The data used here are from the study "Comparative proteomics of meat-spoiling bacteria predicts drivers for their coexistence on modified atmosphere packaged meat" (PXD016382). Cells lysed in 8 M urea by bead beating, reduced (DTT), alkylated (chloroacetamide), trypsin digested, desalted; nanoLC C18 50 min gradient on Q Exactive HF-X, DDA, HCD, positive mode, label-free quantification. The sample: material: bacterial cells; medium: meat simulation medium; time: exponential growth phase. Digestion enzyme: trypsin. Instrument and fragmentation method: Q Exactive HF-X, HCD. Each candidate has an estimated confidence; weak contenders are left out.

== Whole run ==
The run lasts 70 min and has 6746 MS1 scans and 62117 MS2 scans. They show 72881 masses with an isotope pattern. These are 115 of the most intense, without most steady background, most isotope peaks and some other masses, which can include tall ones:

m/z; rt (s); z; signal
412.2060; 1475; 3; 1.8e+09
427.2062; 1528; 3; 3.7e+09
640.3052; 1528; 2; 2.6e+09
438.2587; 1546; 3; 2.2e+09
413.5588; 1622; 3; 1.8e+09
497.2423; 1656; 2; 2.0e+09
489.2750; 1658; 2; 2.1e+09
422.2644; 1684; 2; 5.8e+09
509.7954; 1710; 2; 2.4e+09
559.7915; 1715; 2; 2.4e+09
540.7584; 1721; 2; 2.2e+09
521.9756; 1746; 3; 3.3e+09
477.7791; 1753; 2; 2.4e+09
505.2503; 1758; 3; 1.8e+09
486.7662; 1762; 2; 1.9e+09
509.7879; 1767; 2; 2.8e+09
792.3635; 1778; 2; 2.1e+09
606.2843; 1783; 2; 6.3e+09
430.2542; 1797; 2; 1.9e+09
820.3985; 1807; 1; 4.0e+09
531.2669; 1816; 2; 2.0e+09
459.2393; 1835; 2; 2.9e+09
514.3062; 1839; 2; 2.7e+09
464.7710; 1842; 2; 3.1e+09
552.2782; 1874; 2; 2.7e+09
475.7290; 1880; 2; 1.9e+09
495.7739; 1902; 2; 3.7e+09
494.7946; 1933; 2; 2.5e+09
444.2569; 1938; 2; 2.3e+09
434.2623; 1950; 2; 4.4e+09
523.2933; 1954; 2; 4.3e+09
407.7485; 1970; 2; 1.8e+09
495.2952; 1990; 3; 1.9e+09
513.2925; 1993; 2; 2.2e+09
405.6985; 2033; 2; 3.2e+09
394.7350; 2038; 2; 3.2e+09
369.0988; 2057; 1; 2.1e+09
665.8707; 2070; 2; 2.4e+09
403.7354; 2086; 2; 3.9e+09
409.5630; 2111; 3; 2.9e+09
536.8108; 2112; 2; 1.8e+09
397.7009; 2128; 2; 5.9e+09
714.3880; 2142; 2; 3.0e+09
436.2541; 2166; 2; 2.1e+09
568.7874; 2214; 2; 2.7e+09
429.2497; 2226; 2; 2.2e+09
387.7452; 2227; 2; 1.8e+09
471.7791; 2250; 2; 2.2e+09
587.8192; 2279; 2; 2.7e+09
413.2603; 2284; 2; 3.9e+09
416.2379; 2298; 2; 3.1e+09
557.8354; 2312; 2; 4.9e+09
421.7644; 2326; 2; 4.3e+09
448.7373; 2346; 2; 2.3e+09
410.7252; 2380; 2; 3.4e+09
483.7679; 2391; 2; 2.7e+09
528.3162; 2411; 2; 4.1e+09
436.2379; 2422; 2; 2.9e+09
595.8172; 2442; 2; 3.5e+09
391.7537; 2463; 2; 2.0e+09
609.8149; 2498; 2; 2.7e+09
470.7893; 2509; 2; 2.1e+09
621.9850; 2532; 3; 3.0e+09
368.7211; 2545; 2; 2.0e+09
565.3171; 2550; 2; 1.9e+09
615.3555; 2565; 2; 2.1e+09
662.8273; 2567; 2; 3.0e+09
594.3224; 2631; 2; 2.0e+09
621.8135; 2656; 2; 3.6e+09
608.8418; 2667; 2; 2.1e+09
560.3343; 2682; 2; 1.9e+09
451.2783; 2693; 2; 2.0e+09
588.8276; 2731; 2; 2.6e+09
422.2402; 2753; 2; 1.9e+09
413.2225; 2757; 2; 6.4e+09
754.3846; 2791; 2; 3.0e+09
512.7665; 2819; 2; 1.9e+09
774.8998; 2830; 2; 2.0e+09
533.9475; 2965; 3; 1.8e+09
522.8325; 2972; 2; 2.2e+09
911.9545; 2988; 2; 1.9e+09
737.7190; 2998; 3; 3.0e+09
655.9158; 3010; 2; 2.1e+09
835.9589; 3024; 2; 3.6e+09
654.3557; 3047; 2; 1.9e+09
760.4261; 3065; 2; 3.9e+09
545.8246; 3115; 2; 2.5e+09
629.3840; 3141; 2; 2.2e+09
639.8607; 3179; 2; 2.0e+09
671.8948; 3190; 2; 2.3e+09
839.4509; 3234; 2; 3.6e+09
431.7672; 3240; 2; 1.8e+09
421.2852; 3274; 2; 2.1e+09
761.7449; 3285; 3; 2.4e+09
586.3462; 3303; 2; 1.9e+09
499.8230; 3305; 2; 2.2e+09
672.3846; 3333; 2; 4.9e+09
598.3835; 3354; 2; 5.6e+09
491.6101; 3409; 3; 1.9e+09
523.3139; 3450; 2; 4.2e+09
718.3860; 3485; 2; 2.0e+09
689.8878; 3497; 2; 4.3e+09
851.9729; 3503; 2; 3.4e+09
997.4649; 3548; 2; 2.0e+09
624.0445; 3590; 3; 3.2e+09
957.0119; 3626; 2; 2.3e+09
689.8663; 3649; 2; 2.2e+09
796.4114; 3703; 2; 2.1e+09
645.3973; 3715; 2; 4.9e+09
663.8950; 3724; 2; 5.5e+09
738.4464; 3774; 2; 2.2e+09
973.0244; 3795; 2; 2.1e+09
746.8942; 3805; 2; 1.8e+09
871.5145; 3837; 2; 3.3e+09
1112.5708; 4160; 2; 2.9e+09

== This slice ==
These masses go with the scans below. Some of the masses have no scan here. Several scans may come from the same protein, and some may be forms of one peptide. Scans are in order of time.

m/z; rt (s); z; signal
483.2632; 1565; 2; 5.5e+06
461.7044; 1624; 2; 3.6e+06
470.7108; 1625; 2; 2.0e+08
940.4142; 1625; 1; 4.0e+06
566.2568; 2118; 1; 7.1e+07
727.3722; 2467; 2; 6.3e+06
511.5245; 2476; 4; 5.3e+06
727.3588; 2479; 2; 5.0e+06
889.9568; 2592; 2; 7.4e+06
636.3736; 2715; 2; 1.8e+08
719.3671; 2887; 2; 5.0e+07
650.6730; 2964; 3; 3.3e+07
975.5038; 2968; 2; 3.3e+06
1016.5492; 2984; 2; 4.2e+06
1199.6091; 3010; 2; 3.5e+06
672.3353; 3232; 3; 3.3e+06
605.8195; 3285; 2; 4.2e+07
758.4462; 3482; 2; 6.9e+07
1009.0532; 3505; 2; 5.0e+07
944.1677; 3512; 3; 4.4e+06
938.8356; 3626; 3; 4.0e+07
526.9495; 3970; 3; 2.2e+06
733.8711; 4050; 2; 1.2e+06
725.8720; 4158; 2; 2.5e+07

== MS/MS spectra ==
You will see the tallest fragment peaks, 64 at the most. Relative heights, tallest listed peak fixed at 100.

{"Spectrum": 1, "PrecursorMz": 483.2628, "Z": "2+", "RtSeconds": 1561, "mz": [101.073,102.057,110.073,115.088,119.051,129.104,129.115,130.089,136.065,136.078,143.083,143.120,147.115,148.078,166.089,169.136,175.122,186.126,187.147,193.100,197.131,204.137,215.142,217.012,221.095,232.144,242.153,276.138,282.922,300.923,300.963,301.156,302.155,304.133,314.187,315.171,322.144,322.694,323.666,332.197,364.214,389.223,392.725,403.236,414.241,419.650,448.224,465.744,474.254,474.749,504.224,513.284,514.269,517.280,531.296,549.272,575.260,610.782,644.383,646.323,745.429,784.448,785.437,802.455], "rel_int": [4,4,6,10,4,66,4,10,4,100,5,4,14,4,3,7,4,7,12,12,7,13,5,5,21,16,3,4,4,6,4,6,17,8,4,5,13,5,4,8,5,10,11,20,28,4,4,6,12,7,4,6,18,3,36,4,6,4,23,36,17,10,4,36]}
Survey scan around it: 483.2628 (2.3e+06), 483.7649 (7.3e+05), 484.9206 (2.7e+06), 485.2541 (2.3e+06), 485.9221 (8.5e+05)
Shortlist:
1. YGTIQAQGK | confident, 99%
Fragment ions: {"101.073": "imm. Q", "129.104": "y1-H2O", "130.089": "y1-NH3", "136.078": "imm. Y", "147.115": "y1", "186.126": "y2-H2O", "187.147": "int TI-CO", "193.100": "a2", "197.131": "int TI-H2O", "204.137": "y2", "215.142": "int TI", "221.095": "b2", "242.153": "int IQ", "304.133": "b3-H2O", "314.187": "y3-H2O", "315.171": "y3-NH3", "322.144": "b3", "322.694": "y6^2", "332.197": "y3", "364.214": "y7-H2O^2", "392.725": "y8-H2O^2", "403.236": "y4", "414.241": "int TIQA", "474.254": "precursor-H2O^2", "474.749": "precursor-NH3^2", "514.269": "y5-NH3", "531.296": "y5", "644.383": "y6", "745.429": "y7", "784.448": "y8-H2O", "785.437": "y8-NH3", "802.455": "y8"}

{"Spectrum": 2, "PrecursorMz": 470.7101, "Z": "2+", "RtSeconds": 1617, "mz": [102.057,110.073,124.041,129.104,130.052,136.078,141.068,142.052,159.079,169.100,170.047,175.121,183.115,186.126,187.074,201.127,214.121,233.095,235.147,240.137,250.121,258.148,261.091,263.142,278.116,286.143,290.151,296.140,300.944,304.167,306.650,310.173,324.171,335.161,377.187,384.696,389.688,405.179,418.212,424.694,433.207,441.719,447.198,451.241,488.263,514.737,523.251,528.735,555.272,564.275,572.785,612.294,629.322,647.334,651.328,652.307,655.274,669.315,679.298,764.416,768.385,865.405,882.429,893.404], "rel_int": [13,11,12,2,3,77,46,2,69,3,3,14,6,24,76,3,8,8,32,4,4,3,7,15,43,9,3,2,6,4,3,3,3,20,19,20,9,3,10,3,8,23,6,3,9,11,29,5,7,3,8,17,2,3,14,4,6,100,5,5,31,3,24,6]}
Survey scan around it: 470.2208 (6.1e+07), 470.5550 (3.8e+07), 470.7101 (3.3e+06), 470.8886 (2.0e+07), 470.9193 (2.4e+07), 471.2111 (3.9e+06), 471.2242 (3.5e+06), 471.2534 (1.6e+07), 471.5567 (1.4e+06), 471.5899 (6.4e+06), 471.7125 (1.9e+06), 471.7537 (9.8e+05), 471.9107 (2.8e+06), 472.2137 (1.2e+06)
Shortlist:
1. EGVSYDDR | confident, 98%
Fragment ions: {"102.057": "a1", "136.078": "imm. Y", "159.079": "a2", "175.121": "y1", "187.074": "b2", "258.148": "a3", "286.143": "b3", "290.151": "y2", "405.179": "y3", "655.274": "y5"}
Probably co-isolated: ASHITHLYNAQR/3 at m/z 470.92, with b3 296.140, y4 488.263, b6 647.334, y5 651.328, y6 764.416

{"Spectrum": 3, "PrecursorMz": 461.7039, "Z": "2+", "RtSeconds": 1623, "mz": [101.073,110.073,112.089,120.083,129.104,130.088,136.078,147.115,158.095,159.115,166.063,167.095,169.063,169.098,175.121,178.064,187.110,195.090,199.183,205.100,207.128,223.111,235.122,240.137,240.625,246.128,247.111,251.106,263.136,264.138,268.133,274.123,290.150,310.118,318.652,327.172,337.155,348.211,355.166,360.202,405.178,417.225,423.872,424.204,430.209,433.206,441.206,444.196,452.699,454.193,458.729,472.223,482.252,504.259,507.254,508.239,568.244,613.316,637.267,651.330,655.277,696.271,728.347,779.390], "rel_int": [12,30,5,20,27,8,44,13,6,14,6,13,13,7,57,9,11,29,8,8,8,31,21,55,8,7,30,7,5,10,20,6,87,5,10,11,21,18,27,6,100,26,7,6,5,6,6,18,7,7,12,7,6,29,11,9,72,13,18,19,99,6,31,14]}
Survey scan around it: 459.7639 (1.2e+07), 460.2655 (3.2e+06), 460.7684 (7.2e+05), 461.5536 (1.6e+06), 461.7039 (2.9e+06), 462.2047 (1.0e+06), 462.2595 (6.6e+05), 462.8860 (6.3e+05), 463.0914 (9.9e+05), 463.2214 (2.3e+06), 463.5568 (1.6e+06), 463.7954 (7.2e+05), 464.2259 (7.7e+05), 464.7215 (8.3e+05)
Relative to scan 2, this peptide measures about 18.01 Da lighter. Recurring here: that scan's y1, y2, y3 and y5. Shifted by that mass: scan 2's b2 to 169.063, b3 to 268.133.
Shortlist:
1. [-18.0106]-EGVSYDDR | leaning, 75%
Fragment ions: {"112.089": "imm. R-NH3", "136.078": "imm. Y", "158.095": "y1-NH3", "159.115": "int VS-CO", "169.063": "b2", "169.098": "int VS-H2O", "175.121": "y1", "187.110": "int VS", "223.111": "int SY-CO", "240.137": "a3", "251.106": "int SY", "268.133": "b3", "290.150": "y2", "327.172": "a4", "337.155": "b4-H2O", "355.166": "b4", "405.178": "y3", "452.699": "precursor-H2O^2", "568.244": "y4", "637.267": "y5-H2O", "655.277": "y5"}

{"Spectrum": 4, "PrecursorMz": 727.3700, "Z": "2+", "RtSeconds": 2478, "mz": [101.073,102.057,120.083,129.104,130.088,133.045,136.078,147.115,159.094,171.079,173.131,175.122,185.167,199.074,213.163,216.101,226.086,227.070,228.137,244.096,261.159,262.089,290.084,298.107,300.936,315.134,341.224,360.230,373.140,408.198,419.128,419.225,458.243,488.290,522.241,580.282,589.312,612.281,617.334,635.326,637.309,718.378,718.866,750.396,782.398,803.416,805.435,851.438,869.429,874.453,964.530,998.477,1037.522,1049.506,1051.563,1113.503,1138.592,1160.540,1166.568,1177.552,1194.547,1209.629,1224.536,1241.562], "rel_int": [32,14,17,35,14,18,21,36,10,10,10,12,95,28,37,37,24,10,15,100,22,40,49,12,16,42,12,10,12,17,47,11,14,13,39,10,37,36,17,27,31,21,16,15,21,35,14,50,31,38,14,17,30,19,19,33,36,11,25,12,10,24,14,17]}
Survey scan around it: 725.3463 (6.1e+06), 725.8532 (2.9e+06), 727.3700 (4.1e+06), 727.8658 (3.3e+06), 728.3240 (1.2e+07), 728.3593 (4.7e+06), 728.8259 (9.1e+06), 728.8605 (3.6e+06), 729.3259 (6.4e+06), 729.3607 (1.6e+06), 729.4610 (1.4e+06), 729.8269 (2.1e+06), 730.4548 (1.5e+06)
Shortlist:
1. LVQDESFLNNM[+15.9949]K | fairly confident, 90%
Fragment ions: {"101.073": "imm. Q", "102.057": "imm. E", "120.083": "imm. F", "129.104": "y1-H2O", "130.088": "y1-NH3", "147.115": "y1", "185.167": "a2", "213.163": "b2", "341.224": "b3", "373.140": "int QDE", "408.198": "y3", "458.243": "y4-CH4SO", "522.241": "y4", "612.281": "y10-H2O^2", "635.326": "y5", "782.398": "y6", "805.435": "y7-CH4SO", "869.429": "y7", "998.477": "y8", "1049.506": "y9-CH4SO", "1113.503": "y9", "1224.536": "y10-NH3", "1241.562": "y10"}
Probably co-isolated: C[+57.0215]EEYAWEQVNK/2 at m/z 728.32, with y2 261.159, b2 290.084, y3 360.230, b3 419.128, y4 488.290, y5 617.334, y6 803.416, y7 874.453, y8 1037.522, y9 1166.568

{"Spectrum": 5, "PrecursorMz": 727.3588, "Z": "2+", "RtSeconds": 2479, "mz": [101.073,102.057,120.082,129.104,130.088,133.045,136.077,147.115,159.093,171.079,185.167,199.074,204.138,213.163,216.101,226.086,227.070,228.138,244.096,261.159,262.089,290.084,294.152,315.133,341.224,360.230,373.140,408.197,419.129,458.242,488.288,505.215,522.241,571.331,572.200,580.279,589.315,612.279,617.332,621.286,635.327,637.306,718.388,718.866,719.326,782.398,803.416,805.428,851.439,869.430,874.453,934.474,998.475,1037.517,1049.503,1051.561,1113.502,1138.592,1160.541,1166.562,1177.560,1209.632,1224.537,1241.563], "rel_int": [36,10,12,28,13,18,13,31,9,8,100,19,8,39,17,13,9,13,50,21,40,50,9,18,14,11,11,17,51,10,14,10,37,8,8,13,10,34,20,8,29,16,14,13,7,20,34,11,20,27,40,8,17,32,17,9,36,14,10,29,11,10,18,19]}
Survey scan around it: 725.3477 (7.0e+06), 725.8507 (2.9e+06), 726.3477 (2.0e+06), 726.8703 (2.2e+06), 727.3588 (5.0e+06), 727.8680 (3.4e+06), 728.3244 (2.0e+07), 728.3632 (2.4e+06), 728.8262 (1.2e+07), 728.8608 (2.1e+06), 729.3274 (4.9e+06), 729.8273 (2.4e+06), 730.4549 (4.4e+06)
Same precursor as scan 4 and at about the same time. Recurring here: scan 4's y3, y4, y5, y6, y7, y8, y9 and y10.
Shortlist:
1. LVQDESFLNNM[+15.9949]K | fairly confident, 90%
Fragment ions: {"101.073": "imm. Q", "102.057": "imm. E", "120.082": "imm. F", "129.104": "y1-H2O", "130.088": "y1-NH3", "147.115": "y1", "185.167": "a2", "213.163": "b2", "294.152": "y2", "341.224": "b3", "373.140": "int QDE", "408.197": "y3", "458.242": "y4-CH4SO", "505.215": "y4-NH3", "522.241": "y4", "571.331": "y5-CH4SO", "612.279": "y10-H2O^2", "621.286": "y10^2", "635.327": "y5", "782.398": "y6", "805.428": "y7-CH4SO", "869.430": "y7", "934.474": "y8-CH4SO", "998.475": "y8", "1049.503": "y9-CH4SO", "1113.502": "y9", "1177.560": "y10-CH4SO", "1224.537": "y10-NH3", "1241.563": "y10"}
Probably co-isolated: C[+57.0215]EEYAWEQVNK/2 at m/z 728.32, with y2 261.159, b2 290.084, y3 360.230, b3 419.129, y4 488.288, y5 617.332, y6 803.416, y7 874.453, y8 1037.517, y9 1166.562

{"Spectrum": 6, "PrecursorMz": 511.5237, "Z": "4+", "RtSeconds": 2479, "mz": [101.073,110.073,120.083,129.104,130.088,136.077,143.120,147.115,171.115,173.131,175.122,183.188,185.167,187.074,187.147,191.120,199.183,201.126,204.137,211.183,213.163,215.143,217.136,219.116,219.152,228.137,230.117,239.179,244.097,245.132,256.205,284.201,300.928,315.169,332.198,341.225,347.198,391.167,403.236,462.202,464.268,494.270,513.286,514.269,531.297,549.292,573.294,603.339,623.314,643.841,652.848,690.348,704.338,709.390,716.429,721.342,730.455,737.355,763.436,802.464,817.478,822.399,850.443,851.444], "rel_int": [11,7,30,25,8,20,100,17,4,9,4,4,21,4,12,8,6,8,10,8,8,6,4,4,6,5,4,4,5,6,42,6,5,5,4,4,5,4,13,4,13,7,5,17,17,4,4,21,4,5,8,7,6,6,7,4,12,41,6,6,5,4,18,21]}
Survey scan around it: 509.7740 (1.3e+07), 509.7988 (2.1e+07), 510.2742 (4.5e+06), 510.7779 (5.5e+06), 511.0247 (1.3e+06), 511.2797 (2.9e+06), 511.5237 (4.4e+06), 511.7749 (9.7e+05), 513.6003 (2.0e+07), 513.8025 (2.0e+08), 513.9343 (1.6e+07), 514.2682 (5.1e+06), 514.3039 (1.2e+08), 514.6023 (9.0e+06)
Shortlist:
1. KTDEVMKPFYGTIQAQGK picked at isotope +2 | fairly confident, 90%
Fragment ions: {"101.073": "imm. Q", "120.083": "imm. F", "129.104": "y1-H2O", "130.088": "y1-NH3", "136.077": "imm. Y", "147.115": "y1", "204.137": "y2", "315.169": "y3-NH3", "332.198": "y3", "403.236": "y4", "514.269": "y5-NH3", "531.297": "y5", "573.294": "b5", "690.348": "b12-H2O^2", "704.338": "b6"}

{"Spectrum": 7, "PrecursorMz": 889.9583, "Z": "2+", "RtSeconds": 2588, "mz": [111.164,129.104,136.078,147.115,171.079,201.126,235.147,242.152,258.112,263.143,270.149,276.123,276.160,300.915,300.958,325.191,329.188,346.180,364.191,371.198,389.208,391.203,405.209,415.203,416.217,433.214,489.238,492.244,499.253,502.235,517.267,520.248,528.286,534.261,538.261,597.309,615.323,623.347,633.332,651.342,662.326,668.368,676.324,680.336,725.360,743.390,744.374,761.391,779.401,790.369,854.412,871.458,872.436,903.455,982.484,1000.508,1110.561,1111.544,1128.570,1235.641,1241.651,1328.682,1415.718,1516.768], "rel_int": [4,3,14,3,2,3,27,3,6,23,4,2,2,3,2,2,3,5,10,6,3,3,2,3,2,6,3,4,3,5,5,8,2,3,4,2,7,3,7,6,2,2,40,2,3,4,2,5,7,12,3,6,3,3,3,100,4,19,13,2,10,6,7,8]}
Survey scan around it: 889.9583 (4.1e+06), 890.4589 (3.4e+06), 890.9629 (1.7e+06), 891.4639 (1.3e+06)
Shortlist:
1. YVTSSLQPLNPSSEEK | confident, 99%
Fragment ions: {"129.104": "y1-H2O", "136.078": "imm. Y", "147.115": "y1", "201.126": "int VT", "235.147": "a2", "242.152": "int LQ", "258.112": "int TSS-H2O", "263.143": "b2", "276.123": "int TSS", "276.160": "y2", "325.191": "int PLN", "329.188": "int SLQ", "346.180": "b3-H2O", "364.191": "b3", "389.208": "int TSSL", "405.209": "y3", "416.217": "int SSLQ", "433.214": "b4-H2O", "492.244": "y9-NH3^2", "520.248": "b5-H2O", "538.261": "b5", "623.347": "a6", "633.332": "b6-H2O", "651.342": "b6", "676.324": "y6", "761.391": "b7-H2O", "779.401": "b7", "790.369": "y7", "903.455": "y8", "1000.508": "y9", "1110.561": "y10-H2O", "1111.544": "y10-NH3", "1128.570": "y10", "1241.651": "y11", "1328.682": "y12", "1415.718": "y13", "1516.768": "y14"}

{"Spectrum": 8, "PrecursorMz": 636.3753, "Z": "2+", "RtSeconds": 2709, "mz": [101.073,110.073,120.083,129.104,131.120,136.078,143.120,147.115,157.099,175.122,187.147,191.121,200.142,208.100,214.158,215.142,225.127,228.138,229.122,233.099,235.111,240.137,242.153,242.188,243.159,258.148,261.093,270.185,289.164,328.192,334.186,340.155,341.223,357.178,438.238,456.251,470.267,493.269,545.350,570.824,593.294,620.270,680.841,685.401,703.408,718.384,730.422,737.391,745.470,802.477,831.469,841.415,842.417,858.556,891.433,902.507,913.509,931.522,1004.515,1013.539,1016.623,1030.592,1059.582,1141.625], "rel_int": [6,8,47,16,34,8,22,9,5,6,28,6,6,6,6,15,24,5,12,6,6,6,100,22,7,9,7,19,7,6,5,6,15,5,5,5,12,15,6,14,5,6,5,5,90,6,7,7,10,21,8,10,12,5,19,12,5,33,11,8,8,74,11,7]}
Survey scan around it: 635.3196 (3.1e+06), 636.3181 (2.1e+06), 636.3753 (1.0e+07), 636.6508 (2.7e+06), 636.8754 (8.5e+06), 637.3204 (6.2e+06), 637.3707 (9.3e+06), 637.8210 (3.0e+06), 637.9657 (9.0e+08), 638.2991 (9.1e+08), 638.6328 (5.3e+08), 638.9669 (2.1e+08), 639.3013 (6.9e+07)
Shortlist:
1. IQVEVPIGSTTK | confident, 99%
Fragment ions: {"101.073": "imm. Q", "129.104": "y1-H2O", "147.115": "y1", "200.142": "int QV-CO", "214.158": "a2", "225.127": "b2-NH3", "228.138": "int QV", "229.122": "int VE", "242.153": "b2", "328.192": "int VEV", "341.223": "b3", "456.251": "int QVEV", "470.267": "b4", "493.269": "y5", "570.824": "y11-H2O^2", "685.401": "y7-H2O", "703.408": "y7", "802.477": "y8", "913.509": "y9-H2O", "931.522": "y9", "1030.592": "y10", "1141.625": "y11-NH3"}
Probably co-isolated: GVTLALNQTVEK/2 at m/z 636.87, with b2 157.099, b3 258.148, y6 718.384, y7 831.469, y8 902.507

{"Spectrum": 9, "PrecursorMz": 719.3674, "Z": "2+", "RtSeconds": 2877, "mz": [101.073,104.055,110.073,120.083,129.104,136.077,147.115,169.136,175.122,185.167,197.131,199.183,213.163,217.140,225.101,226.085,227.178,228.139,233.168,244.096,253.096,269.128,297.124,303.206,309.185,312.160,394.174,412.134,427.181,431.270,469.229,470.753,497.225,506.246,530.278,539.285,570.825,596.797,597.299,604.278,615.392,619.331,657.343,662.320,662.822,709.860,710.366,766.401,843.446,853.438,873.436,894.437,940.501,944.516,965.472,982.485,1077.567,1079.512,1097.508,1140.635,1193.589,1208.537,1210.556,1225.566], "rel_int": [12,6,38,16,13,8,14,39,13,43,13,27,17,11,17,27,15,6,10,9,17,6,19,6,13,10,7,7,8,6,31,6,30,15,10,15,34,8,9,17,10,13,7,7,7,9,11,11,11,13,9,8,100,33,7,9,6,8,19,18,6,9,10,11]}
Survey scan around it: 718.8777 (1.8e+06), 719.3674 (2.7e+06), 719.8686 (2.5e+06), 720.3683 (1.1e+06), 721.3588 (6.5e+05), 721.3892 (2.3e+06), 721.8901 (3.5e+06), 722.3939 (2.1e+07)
Relative to scan 5, the neutral mass is about 15.98 Da lighter. The peaks in common include that scan's b2 and y1. Shifted by that mass: scan 5's y4 to 506.246, y5 to 619.331, y6 to 766.401, y7 to 853.438, y8 to 982.485.
Shortlist:
1. LVQDESFLNNMK | confident, 99%
Fragment ions: {"101.073": "imm. Q", "104.055": "imm. M", "120.083": "imm. F", "129.104": "y1-H2O", "147.115": "y1", "185.167": "a2", "213.163": "b2", "506.246": "y4", "604.278": "y10-H2O^2", "619.331": "y5", "662.822": "y11^2", "710.366": "precursor-H2O^2", "766.401": "y6", "853.438": "y7", "982.485": "y8", "1097.508": "y9", "1208.537": "y10-NH3", "1225.566": "y10"}
Probably co-isolated: LIMNASIEMEGTK/2 at m/z 718.87, with b2 227.178, y8 894.437, y9 965.472, y10 1079.512, y11 1210.556

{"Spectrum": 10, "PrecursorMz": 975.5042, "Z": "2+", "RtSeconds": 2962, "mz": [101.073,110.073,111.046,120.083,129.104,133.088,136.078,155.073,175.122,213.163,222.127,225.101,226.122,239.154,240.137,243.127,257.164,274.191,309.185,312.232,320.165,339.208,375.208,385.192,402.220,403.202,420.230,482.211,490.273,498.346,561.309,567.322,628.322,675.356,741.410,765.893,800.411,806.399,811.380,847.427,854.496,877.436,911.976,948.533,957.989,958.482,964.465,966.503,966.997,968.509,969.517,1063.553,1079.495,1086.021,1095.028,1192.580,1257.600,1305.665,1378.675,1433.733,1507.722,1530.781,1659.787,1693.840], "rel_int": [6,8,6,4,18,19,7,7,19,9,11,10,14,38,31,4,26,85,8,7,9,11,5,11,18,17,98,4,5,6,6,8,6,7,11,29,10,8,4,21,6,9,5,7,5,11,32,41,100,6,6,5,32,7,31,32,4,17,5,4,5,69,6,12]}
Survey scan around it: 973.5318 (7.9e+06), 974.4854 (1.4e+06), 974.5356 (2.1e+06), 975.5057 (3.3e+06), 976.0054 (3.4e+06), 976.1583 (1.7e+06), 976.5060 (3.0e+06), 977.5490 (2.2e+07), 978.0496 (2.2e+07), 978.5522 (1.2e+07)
Shortlist:
1. QKYPQLLDSAMNATDVR | confident, 99%
Fragment ions: {"101.073": "a1", "136.078": "imm. Y", "175.122": "y1", "226.122": "int PQ", "239.154": "b2-H2O", "240.137": "b2-NH3", "257.164": "b2", "274.191": "y2", "339.208": "int PQL", "402.220": "b3-H2O", "403.202": "b3-NH3", "420.230": "b3", "490.273": "y4", "561.309": "y5", "567.322": "int PQLLD", "628.322": "b5-NH3", "675.356": "y6", "741.410": "b6-NH3", "765.893": "y14^2", "806.399": "y7", "847.427": "y15^2", "854.496": "b7-NH3", "877.436": "y8", "964.465": "y9", "966.503": "precursor-H2O^2", "966.997": "precursor-NH3^2", "969.517": "b8-NH3", "1079.495": "y10", "1192.580": "y11", "1305.665": "y12", "1433.733": "y13", "1530.781": "y14", "1659.787": "b15-NH3", "1693.840": "y15"}

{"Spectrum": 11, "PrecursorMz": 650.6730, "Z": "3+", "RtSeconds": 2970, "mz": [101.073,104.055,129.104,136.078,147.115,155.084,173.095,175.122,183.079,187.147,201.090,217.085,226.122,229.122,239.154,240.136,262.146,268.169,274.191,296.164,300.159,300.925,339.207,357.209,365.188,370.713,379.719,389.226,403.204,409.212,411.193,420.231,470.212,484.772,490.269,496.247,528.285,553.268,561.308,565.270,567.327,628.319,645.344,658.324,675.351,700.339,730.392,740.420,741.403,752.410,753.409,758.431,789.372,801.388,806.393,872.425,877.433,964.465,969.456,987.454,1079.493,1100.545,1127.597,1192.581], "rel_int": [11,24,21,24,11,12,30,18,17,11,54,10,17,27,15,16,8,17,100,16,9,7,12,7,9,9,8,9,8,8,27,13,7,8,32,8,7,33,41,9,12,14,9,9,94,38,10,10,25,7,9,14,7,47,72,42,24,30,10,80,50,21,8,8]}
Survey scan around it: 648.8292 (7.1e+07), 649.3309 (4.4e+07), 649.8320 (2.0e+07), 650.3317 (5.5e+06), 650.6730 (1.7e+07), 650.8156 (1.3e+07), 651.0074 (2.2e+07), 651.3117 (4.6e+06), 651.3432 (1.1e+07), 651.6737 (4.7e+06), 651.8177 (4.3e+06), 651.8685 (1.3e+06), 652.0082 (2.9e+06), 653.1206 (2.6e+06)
The same neutral mass as scan 10, at another charge and at about the same time. Recurring here: scan 10's y4, y5, y6, y7, y8, y9, y10 and y11.
Shortlist:
1. QKYPQLLDSAMNATDVR | confident, 99%
Fragment ions: {"101.073": "a1", "104.055": "imm. M", "136.078": "imm. Y", "155.084": "int AT-H2O", "173.095": "int AT", "175.122": "y1", "217.085": "int TD", "226.122": "int PQ", "229.122": "int LD", "239.154": "b2-H2O", "240.136": "b2-NH3", "274.191": "y2", "339.207": "int PQL", "370.713": "b6-H2O^2", "379.719": "b6^2", "389.226": "int KYP", "403.204": "b3-NH3", "420.231": "b3", "484.772": "b8-H2O^2", "490.269": "y4", "528.285": "b9-H2O^2", "561.308": "y5", "628.319": "b5-NH3", "645.344": "b5", "658.324": "y6-NH3", "675.351": "y6", "740.420": "b6-H2O", "741.403": "b6-NH3", "758.431": "b6", "789.372": "y7-NH3", "806.393": "y7", "877.433": "y8", "964.465": "y9", "1079.493": "y10", "1127.597": "b10-NH3", "1192.581": "y11"}
Probably co-isolated: EAIDATFGSFDK/2 at m/z 650.81, with y1 147.115, b2 201.090, y2 262.146, y3 409.212, y4 496.247, y5 553.268, y6 700.339, y7 801.388, y8 872.425, y9 987.454, y10 1100.545

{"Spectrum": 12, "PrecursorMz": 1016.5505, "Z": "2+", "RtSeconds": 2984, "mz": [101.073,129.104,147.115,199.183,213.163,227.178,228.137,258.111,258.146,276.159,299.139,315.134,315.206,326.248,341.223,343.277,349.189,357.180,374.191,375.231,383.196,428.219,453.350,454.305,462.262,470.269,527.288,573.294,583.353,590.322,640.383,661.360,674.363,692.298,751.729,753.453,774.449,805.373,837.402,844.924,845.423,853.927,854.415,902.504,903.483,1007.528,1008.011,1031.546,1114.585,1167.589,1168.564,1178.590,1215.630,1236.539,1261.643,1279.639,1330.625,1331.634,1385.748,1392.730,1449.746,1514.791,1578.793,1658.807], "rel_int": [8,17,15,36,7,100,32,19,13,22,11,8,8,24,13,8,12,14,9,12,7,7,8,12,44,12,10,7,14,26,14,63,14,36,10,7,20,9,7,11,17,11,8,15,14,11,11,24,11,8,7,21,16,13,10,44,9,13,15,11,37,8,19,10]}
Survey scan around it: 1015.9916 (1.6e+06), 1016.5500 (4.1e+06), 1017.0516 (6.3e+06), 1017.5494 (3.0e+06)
Shortlist:
1. ILVQEGLTM[+15.9949]EQIAQSVEK | confident, 99%
Fragment ions: {"101.073": "imm. Q", "129.104": "y1-H2O", "147.115": "y1", "199.183": "a2", "213.163": "int LV", "227.178": "b2", "228.137": "int VQ", "258.111": "int QE", "258.146": "y2-H2O", "276.159": "y2", "315.134": "int QEG", "326.248": "b3", "341.223": "int LVQ", "357.180": "int VQE", "375.231": "y3", "428.219": "int QEGL", "454.305": "b4", "462.262": "y4", "470.269": "int LVQE", "573.294": "y5-NH3", "583.353": "b5", "590.322": "y5", "661.360": "y6", "753.453": "b7", "774.449": "y7", "844.924": "y15-H2O^2", "845.423": "y15-NH3^2", "853.927": "y15^2", "902.504": "y8", "1031.546": "y9", "1114.585": "y10-CH4SO", "1178.590": "y10", "1215.630": "y11-CH4SO", "1279.639": "y11", "1385.748": "y13-CH4SO", "1392.730": "y12", "1449.746": "y13", "1514.791": "y14-CH4SO", "1578.793": "y14"}

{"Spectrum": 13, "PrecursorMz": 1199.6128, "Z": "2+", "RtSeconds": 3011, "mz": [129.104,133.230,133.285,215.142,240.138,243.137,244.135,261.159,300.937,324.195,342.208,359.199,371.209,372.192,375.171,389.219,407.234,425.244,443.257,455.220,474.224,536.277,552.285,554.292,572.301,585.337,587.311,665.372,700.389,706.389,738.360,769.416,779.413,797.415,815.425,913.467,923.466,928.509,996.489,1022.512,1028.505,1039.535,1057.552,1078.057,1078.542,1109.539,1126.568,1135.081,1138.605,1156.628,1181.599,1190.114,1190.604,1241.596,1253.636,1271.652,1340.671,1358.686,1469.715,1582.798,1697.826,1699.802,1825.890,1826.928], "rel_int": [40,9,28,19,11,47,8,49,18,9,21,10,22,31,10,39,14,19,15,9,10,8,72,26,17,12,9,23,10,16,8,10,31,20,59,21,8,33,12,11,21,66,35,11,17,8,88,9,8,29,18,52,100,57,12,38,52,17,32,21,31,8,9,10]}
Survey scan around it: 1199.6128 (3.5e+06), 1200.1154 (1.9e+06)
Shortlist:
1. ELVTEKDLEVDSPYNLYQNK picked at isotope +1 | confident, 99%
Fragment ions: {"129.104": "y1-H2O", "215.142": "a2", "243.137": "b2", "244.135": "y2-NH3", "261.159": "y2", "324.195": "b3-H2O", "342.208": "b3", "359.199": "int TEK", "371.209": "y3-H2O", "372.192": "y3-NH3", "375.171": "int PYN", "389.219": "y3", "425.244": "b4-H2O", "443.257": "b4", "474.224": "int TEKD", "552.285": "y4", "554.292": "b5-H2O", "572.301": "b5", "665.372": "y5", "700.389": "b6", "779.413": "y6", "797.415": "b7-H2O", "815.425": "b7", "913.467": "y15^2", "923.466": "b16^2", "928.509": "b8", "996.489": "b17-NH3^2", "1022.512": "y8-NH3", "1028.505": "y17^2", "1039.535": "y8", "1057.552": "b9", "1078.057": "y18^2", "1109.539": "y9-NH3", "1126.568": "y9", "1138.605": "b10-H2O", "1156.628": "b10", "1190.114": "precursor-H2O^2", "1190.604": "precursor-NH3^2", "1241.596": "y10", "1253.636": "b11-H2O", "1271.652": "b11", "1340.671": "y11", "1358.686": "b12", "1469.715": "y12", "1582.798": "y13", "1697.826": "y14"}

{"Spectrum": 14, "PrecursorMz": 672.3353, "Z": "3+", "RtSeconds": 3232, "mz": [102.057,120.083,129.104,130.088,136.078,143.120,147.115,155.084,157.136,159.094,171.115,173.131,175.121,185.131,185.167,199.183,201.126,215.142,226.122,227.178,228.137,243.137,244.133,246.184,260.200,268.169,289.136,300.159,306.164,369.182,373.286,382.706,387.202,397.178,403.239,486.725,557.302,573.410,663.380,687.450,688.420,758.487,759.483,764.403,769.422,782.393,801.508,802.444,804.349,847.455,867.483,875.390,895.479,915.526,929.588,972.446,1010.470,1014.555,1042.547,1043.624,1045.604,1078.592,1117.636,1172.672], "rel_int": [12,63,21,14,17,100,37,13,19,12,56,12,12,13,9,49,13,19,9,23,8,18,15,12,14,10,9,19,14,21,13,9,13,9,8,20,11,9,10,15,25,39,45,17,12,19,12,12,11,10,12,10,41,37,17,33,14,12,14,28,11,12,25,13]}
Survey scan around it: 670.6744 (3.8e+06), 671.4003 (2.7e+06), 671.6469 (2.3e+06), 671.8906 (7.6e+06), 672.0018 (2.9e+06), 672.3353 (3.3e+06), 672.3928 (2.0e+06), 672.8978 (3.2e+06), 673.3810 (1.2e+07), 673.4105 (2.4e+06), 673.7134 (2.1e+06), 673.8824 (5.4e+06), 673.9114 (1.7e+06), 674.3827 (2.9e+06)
Shortlist:
1. YRLEGYLFPATYDYDK picked at isotope +1 | fairly confident, 90%
Fragment ions: {"102.057": "imm. E", "120.083": "imm. F", "129.104": "y1-H2O", "130.088": "y1-NH3", "136.078": "imm. Y", "147.115": "y1", "244.133": "y2-H2O", "300.159": "int LEG", "486.725": "y8^2", "782.393": "b6", "804.349": "y6", "867.483": "a7", "875.390": "y7", "895.479": "b7", "972.446": "y8", "1014.555": "a8", "1042.547": "b8"}

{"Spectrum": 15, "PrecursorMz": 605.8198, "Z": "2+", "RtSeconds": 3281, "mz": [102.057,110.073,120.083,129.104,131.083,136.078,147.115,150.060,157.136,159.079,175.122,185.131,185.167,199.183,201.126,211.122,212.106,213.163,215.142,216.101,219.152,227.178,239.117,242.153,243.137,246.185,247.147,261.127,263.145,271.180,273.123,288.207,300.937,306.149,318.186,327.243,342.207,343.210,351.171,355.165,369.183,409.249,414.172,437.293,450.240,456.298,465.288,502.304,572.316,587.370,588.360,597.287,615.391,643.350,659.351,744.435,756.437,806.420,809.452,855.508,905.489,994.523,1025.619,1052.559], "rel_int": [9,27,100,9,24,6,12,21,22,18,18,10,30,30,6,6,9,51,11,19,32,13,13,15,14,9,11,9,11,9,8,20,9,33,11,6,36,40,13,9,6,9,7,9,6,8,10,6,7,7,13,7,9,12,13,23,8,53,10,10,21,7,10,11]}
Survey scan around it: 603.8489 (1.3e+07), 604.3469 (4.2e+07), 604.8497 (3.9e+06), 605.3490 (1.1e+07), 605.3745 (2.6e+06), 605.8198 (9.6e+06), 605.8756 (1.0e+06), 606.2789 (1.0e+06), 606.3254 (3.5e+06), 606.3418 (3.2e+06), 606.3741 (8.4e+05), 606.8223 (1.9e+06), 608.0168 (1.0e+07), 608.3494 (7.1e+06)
Shortlist:
1. SAFVFSYYVK | confident, 99%
Fragment ions: {"120.083": "imm. F", "129.104": "y1-H2O", "131.083": "a2", "136.078": "imm. Y", "147.115": "y1", "159.079": "b2", "246.185": "y2", "306.149": "b3", "318.186": "int AFV", "409.249": "y3", "414.172": "int SYY", "572.316": "y4", "659.351": "y5", "806.420": "y6", "905.489": "y7", "1052.559": "y8"}

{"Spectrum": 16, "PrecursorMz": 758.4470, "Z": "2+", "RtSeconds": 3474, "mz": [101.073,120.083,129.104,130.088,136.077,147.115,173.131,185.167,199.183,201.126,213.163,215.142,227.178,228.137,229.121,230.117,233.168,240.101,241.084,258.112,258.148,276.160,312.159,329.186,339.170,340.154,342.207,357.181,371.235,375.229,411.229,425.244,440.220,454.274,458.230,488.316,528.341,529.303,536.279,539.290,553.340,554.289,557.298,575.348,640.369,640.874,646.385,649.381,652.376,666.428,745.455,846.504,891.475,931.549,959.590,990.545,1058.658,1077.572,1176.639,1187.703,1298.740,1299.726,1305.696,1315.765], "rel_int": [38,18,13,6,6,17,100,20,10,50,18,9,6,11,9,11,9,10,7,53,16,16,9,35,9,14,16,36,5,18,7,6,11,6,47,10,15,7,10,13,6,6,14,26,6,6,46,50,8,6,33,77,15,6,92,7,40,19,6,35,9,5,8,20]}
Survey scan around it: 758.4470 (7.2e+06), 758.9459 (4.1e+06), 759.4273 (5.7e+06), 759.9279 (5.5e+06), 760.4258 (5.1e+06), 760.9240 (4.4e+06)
Shortlist:
1. TVQEVLTVASLVEK | confident, 99%
Fragment ions: {"101.073": "imm. Q", "129.104": "y1-H2O", "130.088": "y1-NH3", "147.115": "y1", "173.131": "a2", "201.126": "b2", "215.142": "int LT", "228.137": "int VQ", "229.121": "int EV", "230.117": "int QE-CO", "240.101": "int QE-H2O", "258.112": "int QE", "258.148": "y2-H2O", "276.160": "y2", "312.159": "b3-NH3", "329.186": "b3", "339.170": "int VQE-H2O", "357.181": "int VQE", "371.235": "int VASL", "375.229": "y3", "440.220": "b4-H2O", "458.230": "b4", "488.316": "y4", "529.303": "a5", "539.290": "b5-H2O", "557.298": "b5", "575.348": "y5", "646.385": "y6", "649.381": "y12-H2O^2", "652.376": "b6-H2O", "745.455": "y7", "846.504": "y8", "959.590": "y9", "1058.658": "y10", "1187.703": "y11", "1298.740": "y12-NH3", "1315.765": "y12"}
Probably co-isolated: IVEVSVGSLMGDAIK/2 at m/z 759.43, with b2 213.163, b3 342.207, y9 891.475, y10 990.545, y11 1077.572, y12 1176.639, y13 1305.696

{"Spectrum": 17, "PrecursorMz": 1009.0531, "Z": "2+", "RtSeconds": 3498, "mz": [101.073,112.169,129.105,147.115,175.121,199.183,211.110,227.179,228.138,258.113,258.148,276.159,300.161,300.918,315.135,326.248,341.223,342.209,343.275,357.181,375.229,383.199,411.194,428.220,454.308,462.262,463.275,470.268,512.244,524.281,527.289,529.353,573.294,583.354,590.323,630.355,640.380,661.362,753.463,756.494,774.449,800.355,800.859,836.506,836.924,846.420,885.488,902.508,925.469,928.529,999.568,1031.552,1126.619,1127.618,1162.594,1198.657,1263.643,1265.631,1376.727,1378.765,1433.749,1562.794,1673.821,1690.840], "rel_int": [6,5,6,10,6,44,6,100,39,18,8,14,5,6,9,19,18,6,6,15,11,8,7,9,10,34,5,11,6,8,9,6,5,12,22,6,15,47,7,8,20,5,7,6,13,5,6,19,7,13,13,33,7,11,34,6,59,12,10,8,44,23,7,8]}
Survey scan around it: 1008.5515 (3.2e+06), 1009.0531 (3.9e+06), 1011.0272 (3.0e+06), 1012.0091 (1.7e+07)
Shortlist:
1. ILVQEGLTMEQIAQSVEK picked at isotope +1 | confident, 99%
Fragment ions: {"101.073": "imm. Q", "129.105": "y1-H2O", "147.115": "y1", "199.183": "a2", "227.179": "b2", "228.138": "int VQ", "258.113": "int QE", "258.148": "y2-H2O", "276.159": "y2", "300.161": "int EGL", "315.135": "int QEG", "326.248": "b3", "341.223": "int LVQ", "357.181": "int VQE", "375.229": "y3", "428.220": "int QEGL", "454.308": "b4", "462.262": "y4", "470.268": "int LVQE", "573.294": "y5-NH3", "583.354": "b5", "590.323": "y5", "640.380": "b6", "661.362": "y6", "753.463": "b7", "774.449": "y7", "836.506": "b8-H2O", "836.924": "y15-H2O^2", "885.488": "y8-NH3", "902.508": "y8", "1031.552": "y9", "1162.594": "y10", "1263.643": "y11", "1376.727": "y12", "1433.749": "y13", "1562.794": "y14", "1673.821": "y15-NH3"}

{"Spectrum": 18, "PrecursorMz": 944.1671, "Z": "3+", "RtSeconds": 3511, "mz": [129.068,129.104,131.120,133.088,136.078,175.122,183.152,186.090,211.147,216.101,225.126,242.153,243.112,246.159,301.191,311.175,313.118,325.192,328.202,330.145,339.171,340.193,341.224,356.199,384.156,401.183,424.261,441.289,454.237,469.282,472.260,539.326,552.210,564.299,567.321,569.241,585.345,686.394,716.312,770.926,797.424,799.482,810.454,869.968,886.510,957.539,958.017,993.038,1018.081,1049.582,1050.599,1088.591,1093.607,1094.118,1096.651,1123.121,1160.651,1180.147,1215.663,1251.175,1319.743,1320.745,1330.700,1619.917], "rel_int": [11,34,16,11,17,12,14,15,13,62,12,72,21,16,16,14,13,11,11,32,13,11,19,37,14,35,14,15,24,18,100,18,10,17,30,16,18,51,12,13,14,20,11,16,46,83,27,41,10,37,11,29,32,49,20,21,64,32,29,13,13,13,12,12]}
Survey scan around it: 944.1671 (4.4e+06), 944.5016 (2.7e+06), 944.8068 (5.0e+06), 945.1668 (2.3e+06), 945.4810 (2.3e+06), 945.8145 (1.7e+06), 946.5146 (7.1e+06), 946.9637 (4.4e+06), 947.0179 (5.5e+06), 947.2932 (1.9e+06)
Shortlist:
1. TNNAANFLAGYYELKPSM[+15.9949]TLNQIIK | fairly confident, 90%
Fragment ions: {"129.104": "y1-H2O", "136.078": "imm. Y", "216.101": "b2", "242.153": "int LAG", "313.118": "b3-NH3", "330.145": "b3", "356.199": "int LNQ", "384.156": "b4-NH3", "401.183": "b4", "469.282": "int LNQI", "569.241": "b6-NH3", "716.312": "b7-NH3", "993.038": "y17^2", "1049.582": "y18^2", "1096.651": "y10-CH4SO", "1123.121": "y19^2", "1160.651": "y10", "1180.147": "y20^2", "1215.663": "y21^2", "1251.175": "y22^2"}

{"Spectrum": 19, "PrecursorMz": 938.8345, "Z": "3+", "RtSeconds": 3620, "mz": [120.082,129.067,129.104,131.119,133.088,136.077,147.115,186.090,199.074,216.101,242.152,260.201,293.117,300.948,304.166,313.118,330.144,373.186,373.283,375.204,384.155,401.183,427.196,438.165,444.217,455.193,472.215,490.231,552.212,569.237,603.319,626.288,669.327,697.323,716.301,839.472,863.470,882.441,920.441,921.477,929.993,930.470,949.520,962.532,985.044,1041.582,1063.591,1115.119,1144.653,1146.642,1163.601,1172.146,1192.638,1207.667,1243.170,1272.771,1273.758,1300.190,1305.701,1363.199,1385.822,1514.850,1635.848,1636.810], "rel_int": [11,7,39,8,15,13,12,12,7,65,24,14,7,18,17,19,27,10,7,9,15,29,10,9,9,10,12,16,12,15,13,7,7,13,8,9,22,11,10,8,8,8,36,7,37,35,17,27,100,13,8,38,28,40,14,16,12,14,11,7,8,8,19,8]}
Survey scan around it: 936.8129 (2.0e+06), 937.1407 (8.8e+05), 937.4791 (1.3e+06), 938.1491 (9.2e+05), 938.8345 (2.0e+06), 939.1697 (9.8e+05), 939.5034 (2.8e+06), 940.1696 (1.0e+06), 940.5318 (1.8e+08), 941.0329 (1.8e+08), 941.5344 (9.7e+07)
Against scan 18, this peptide measures about 16.00 Da lighter. The peaks in common include scan 18's b2, b3 and b4. Moved by the same mass, divided by the ion's charge: that scan's y10 to 1144.653, y17^2 to 985.044, y18^2 to 1041.582, y19^2 to 1115.119, y20^2 to 1172.146.
Shortlist:
1. TNNAANFLAGYYELKPSMTLNQIIK | confident, 99%
Fragment ions: {"120.082": "imm. F", "129.067": "int AG", "129.104": "y1-H2O", "136.077": "imm. Y", "147.115": "y1", "186.090": "int NA", "199.074": "b2-NH3", "216.101": "b2", "242.152": "int QI", "260.201": "y2", "293.117": "int YE", "313.118": "b3-NH3", "330.144": "b3", "373.186": "a4", "373.283": "y3", "375.204": "int NFL", "384.155": "b4-NH3", "401.183": "b4", "455.193": "b5-NH3", "472.215": "b5", "569.237": "b6-NH3", "716.301": "b7-NH3", "839.472": "y14^2", "949.520": "y16^2", "985.044": "y17^2", "1041.582": "y18^2", "1115.119": "y19^2", "1144.653": "y10", "1163.601": "y20-NH3^2", "1172.146": "y20^2", "1207.667": "y21^2", "1243.170": "y22^2", "1272.771": "y11", "1300.190": "y23^2", "1385.822": "y12", "1514.850": "y13"}

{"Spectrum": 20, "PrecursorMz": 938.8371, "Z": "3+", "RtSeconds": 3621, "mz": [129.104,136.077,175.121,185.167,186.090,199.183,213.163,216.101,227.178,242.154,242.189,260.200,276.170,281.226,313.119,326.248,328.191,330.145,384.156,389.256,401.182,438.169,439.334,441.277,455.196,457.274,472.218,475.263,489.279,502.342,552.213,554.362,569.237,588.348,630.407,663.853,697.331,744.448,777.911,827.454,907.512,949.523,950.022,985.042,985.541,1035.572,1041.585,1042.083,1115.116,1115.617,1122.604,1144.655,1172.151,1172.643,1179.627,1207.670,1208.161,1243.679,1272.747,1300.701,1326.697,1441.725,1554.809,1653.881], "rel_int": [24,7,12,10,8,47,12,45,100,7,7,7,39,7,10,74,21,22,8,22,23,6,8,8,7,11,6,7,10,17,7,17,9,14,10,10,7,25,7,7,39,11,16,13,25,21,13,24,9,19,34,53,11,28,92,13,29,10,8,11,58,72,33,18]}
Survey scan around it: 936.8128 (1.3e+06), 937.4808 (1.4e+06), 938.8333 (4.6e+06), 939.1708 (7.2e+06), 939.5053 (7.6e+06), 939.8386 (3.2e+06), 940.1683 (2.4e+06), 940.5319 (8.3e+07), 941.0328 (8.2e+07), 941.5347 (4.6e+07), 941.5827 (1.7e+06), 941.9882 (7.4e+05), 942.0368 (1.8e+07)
The same precursor as scan 19 and at about the same time. Shared peaks include scan 19's y10, y11, y16^2, y17^2, y18^2, y19^2, y20^2 and y21^2.
Shortlist:
1. TNNAANFLAGYYELKPSMTLNQIIK | fairly confident, 90%
Fragment ions: {"129.104": "y1-H2O", "136.077": "imm. Y", "216.101": "b2", "242.189": "y2-H2O", "260.200": "y2", "313.119": "b3-NH3", "330.145": "b3", "384.156": "b4-NH3", "401.182": "b4", "455.196": "b5-NH3", "472.218": "b5", "569.237": "b6-NH3", "949.523": "y16^2", "950.022": "y16^2 isotope", "985.042": "y17^2", "985.541": "y17^2 isotope", "1041.585": "y18^2", "1042.083": "y18^2 isotope", "1115.116": "y19^2", "1115.617": "y19^2 isotope", "1144.655": "y10", "1172.151": "y20^2", "1172.643": "y20^2 isotope", "1207.670": "y21^2", "1208.161": "y21^2 isotope", "1272.747": "y11"}

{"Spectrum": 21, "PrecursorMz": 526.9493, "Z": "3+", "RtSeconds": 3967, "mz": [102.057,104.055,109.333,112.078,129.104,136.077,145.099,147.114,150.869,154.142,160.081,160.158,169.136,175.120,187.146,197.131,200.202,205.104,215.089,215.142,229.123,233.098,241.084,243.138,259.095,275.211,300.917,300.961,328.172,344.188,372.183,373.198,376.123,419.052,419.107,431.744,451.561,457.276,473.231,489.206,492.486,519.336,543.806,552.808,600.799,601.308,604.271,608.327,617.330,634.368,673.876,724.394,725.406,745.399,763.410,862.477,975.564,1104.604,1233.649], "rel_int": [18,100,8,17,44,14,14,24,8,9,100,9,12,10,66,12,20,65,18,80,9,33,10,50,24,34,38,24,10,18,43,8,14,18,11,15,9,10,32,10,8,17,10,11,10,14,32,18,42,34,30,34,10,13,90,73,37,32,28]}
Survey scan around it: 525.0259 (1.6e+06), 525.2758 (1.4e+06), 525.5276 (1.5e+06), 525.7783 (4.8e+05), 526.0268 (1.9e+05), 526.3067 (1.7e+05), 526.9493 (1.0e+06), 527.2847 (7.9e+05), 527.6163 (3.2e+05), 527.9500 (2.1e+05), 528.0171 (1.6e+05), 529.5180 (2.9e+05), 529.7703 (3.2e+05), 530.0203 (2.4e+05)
Shortlist:
1. MTLEEIVEDMIKK | confident, 99%
Fragment ions: {"102.057": "imm. E", "104.055": "imm. M", "129.104": "y1-H2O", "147.114": "y1", "187.146": "int TL-CO", "197.131": "int TL-H2O", "205.104": "a2", "215.089": "b2-H2O", "215.142": "int TL", "229.123": "int VE", "233.098": "b2", "241.084": "int EE-H2O", "243.138": "int LE", "259.095": "int EE", "275.211": "y2", "328.172": "b3-H2O", "344.188": "int TLE", "372.183": "int LEE", "376.123": "int EDM", "431.744": "y7^2", "473.231": "int TLEE", "489.206": "int EDMI", "519.336": "y4", "543.806": "y9-H2O^2", "552.808": "y9^2", "604.271": "b5", "608.327": "y10-H2O^2", "617.330": "y10^2", "634.368": "y5", "673.876": "y11^2", "724.394": "y12^2", "745.399": "y6-H2O", "763.410": "y6", "862.477": "y7", "975.564": "y8", "1104.604": "y9", "1233.649": "y10"}

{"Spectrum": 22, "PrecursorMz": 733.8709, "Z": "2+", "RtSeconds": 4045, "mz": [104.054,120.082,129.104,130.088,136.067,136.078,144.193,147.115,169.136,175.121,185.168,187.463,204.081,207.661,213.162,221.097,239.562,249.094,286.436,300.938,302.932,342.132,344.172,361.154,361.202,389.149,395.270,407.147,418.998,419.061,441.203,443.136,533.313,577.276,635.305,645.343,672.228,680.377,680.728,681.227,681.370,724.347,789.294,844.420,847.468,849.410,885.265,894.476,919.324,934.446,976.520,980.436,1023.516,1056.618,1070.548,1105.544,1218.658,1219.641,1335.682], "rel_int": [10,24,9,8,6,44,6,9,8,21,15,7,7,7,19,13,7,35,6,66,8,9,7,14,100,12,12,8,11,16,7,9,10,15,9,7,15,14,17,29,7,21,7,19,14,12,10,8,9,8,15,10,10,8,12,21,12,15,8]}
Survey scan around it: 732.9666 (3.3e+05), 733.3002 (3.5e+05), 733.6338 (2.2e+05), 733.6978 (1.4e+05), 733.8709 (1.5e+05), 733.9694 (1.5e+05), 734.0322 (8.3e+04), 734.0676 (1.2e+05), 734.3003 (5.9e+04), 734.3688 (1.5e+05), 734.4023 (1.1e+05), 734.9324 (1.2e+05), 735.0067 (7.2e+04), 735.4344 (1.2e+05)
Shortlist:
1. M[+15.9949]TLEEIVEDMIK | confident, 99%
Fragment ions: {"104.054": "imm. M", "129.104": "y1-H2O", "130.088": "y1-NH3", "147.115": "y1", "221.097": "a2", "249.094": "b2", "344.172": "b3-H2O", "635.305": "y5", "847.468": "y7", "976.520": "y8", "1105.544": "y9", "1218.658": "y10"}

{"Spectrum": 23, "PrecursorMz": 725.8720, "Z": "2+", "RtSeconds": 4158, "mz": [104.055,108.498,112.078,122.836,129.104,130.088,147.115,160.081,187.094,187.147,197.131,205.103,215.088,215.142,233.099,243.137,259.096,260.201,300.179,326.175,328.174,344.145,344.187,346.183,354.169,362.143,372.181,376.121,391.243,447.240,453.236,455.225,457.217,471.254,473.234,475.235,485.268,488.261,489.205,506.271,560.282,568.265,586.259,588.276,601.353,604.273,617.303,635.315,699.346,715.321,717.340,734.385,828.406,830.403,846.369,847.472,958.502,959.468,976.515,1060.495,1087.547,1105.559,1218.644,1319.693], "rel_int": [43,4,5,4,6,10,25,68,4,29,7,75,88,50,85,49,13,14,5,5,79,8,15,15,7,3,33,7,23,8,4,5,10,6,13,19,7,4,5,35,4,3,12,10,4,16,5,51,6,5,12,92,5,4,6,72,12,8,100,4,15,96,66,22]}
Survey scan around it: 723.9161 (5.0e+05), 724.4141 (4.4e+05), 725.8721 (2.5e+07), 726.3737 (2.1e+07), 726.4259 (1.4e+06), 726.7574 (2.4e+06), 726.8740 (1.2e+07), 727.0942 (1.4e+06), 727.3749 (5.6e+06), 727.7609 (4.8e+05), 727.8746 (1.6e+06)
Compared with scan 22, this peptide measures about 16.00 Da lighter. Recurring here: that scan's y1, y5, y7, y8, y9 and y10. Shifted by that mass: scan 22's b2 to 233.099.
Shortlist:
1. MTLEEIVEDMIK | confident, 99%
Fragment ions: {"104.055": "imm. M", "129.104": "y1-H2O", "130.088": "y1-NH3", "147.115": "y1", "187.147": "int TL-CO", "197.131": "int TL-H2O", "205.103": "a2", "215.088": "b2-H2O", "215.142": "int TL", "233.099": "b2", "243.137": "int LE", "259.096": "int EE", "260.201": "y2", "326.175": "int TLE-H2O", "328.174": "b3-H2O", "344.187": "int TLE", "346.183": "b3", "354.169": "int LEE-H2O", "372.181": "int LEE", "376.121": "int EDM", "391.243": "y3", "457.217": "b4-H2O", "471.254": "int EEIV", "485.268": "int LEEI", "488.261": "y4-H2O", "489.205": "int EDMI", "506.271": "y4", "586.259": "b5-H2O", "604.273": "b5", "617.303": "y5-H2O", "635.315": "y5", "699.346": "b6-H2O", "734.385": "y6", "847.472": "y7", "958.502": "y8-H2O", "976.515": "y8", "1060.495": "b9", "1087.547": "y9-H2O", "1105.559": "y9", "1218.644": "y10", "1319.693": "y11"}

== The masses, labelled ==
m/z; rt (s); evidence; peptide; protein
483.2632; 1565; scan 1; YGTIQAQGK; mltG
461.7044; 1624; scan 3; [-18.0106]-EGVSYDDR (uncertain); mltG, if the peptide is right
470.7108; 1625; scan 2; EGVSYDDR; mltG
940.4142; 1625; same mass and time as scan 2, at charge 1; EGVSYDDR; mltG
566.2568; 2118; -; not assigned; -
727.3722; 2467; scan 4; LVQDESFLNNM[+15.9949]K; mltG
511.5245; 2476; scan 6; KTDEVMKPFYGTIQAQGK picked at isotope +2; mltG
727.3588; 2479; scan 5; LVQDESFLNNM[+15.9949]K; mltG
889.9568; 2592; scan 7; YVTSSLQPLNPSSEEK; mltG
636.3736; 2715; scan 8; IQVEVPIGSTTK; mltG
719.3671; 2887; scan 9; LVQDESFLNNMK; mltG
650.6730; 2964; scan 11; QKYPQLLDSAMNATDVR; mltG
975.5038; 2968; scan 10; QKYPQLLDSAMNATDVR; mltG
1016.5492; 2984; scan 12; ILVQEGLTM[+15.9949]EQIAQSVEK; mltG
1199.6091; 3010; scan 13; ELVTEKDLEVDSPYNLYQNK picked at isotope +1; mltG
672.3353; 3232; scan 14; YRLEGYLFPATYDYDK picked at isotope +1; mltG
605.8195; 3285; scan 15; SAFVFSYYVK; mltG
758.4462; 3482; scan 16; TVQEVLTVASLVEK; mltG
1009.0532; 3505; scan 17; ILVQEGLTMEQIAQSVEK picked at isotope +1; mltG
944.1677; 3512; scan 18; TNNAANFLAGYYELKPSM[+15.9949]TLNQIIK; mltG
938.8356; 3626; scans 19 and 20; TNNAANFLAGYYELKPSMTLNQIIK; mltG
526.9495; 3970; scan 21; MTLEEIVEDMIKK; mltG
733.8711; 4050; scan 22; M[+15.9949]TLEEIVEDMIK; mltG
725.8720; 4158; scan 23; MTLEEIVEDMIK; mltG

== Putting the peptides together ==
- Scans 1, 2, 4, 5, 6, 7, 8, 9, 10, 11, 12, 13, 14, 15, 16, 17, 18, 19, 20, 21, 22 and 23: 15 peptides of Endolytic murein transglycosylase (mltG, A0A7Z8CXL3). These scans cover residues 58-85, 99-133, 150-167, 179-223, 225-276 and 308-327 of its 383 residues. Scan 3 may belong here too.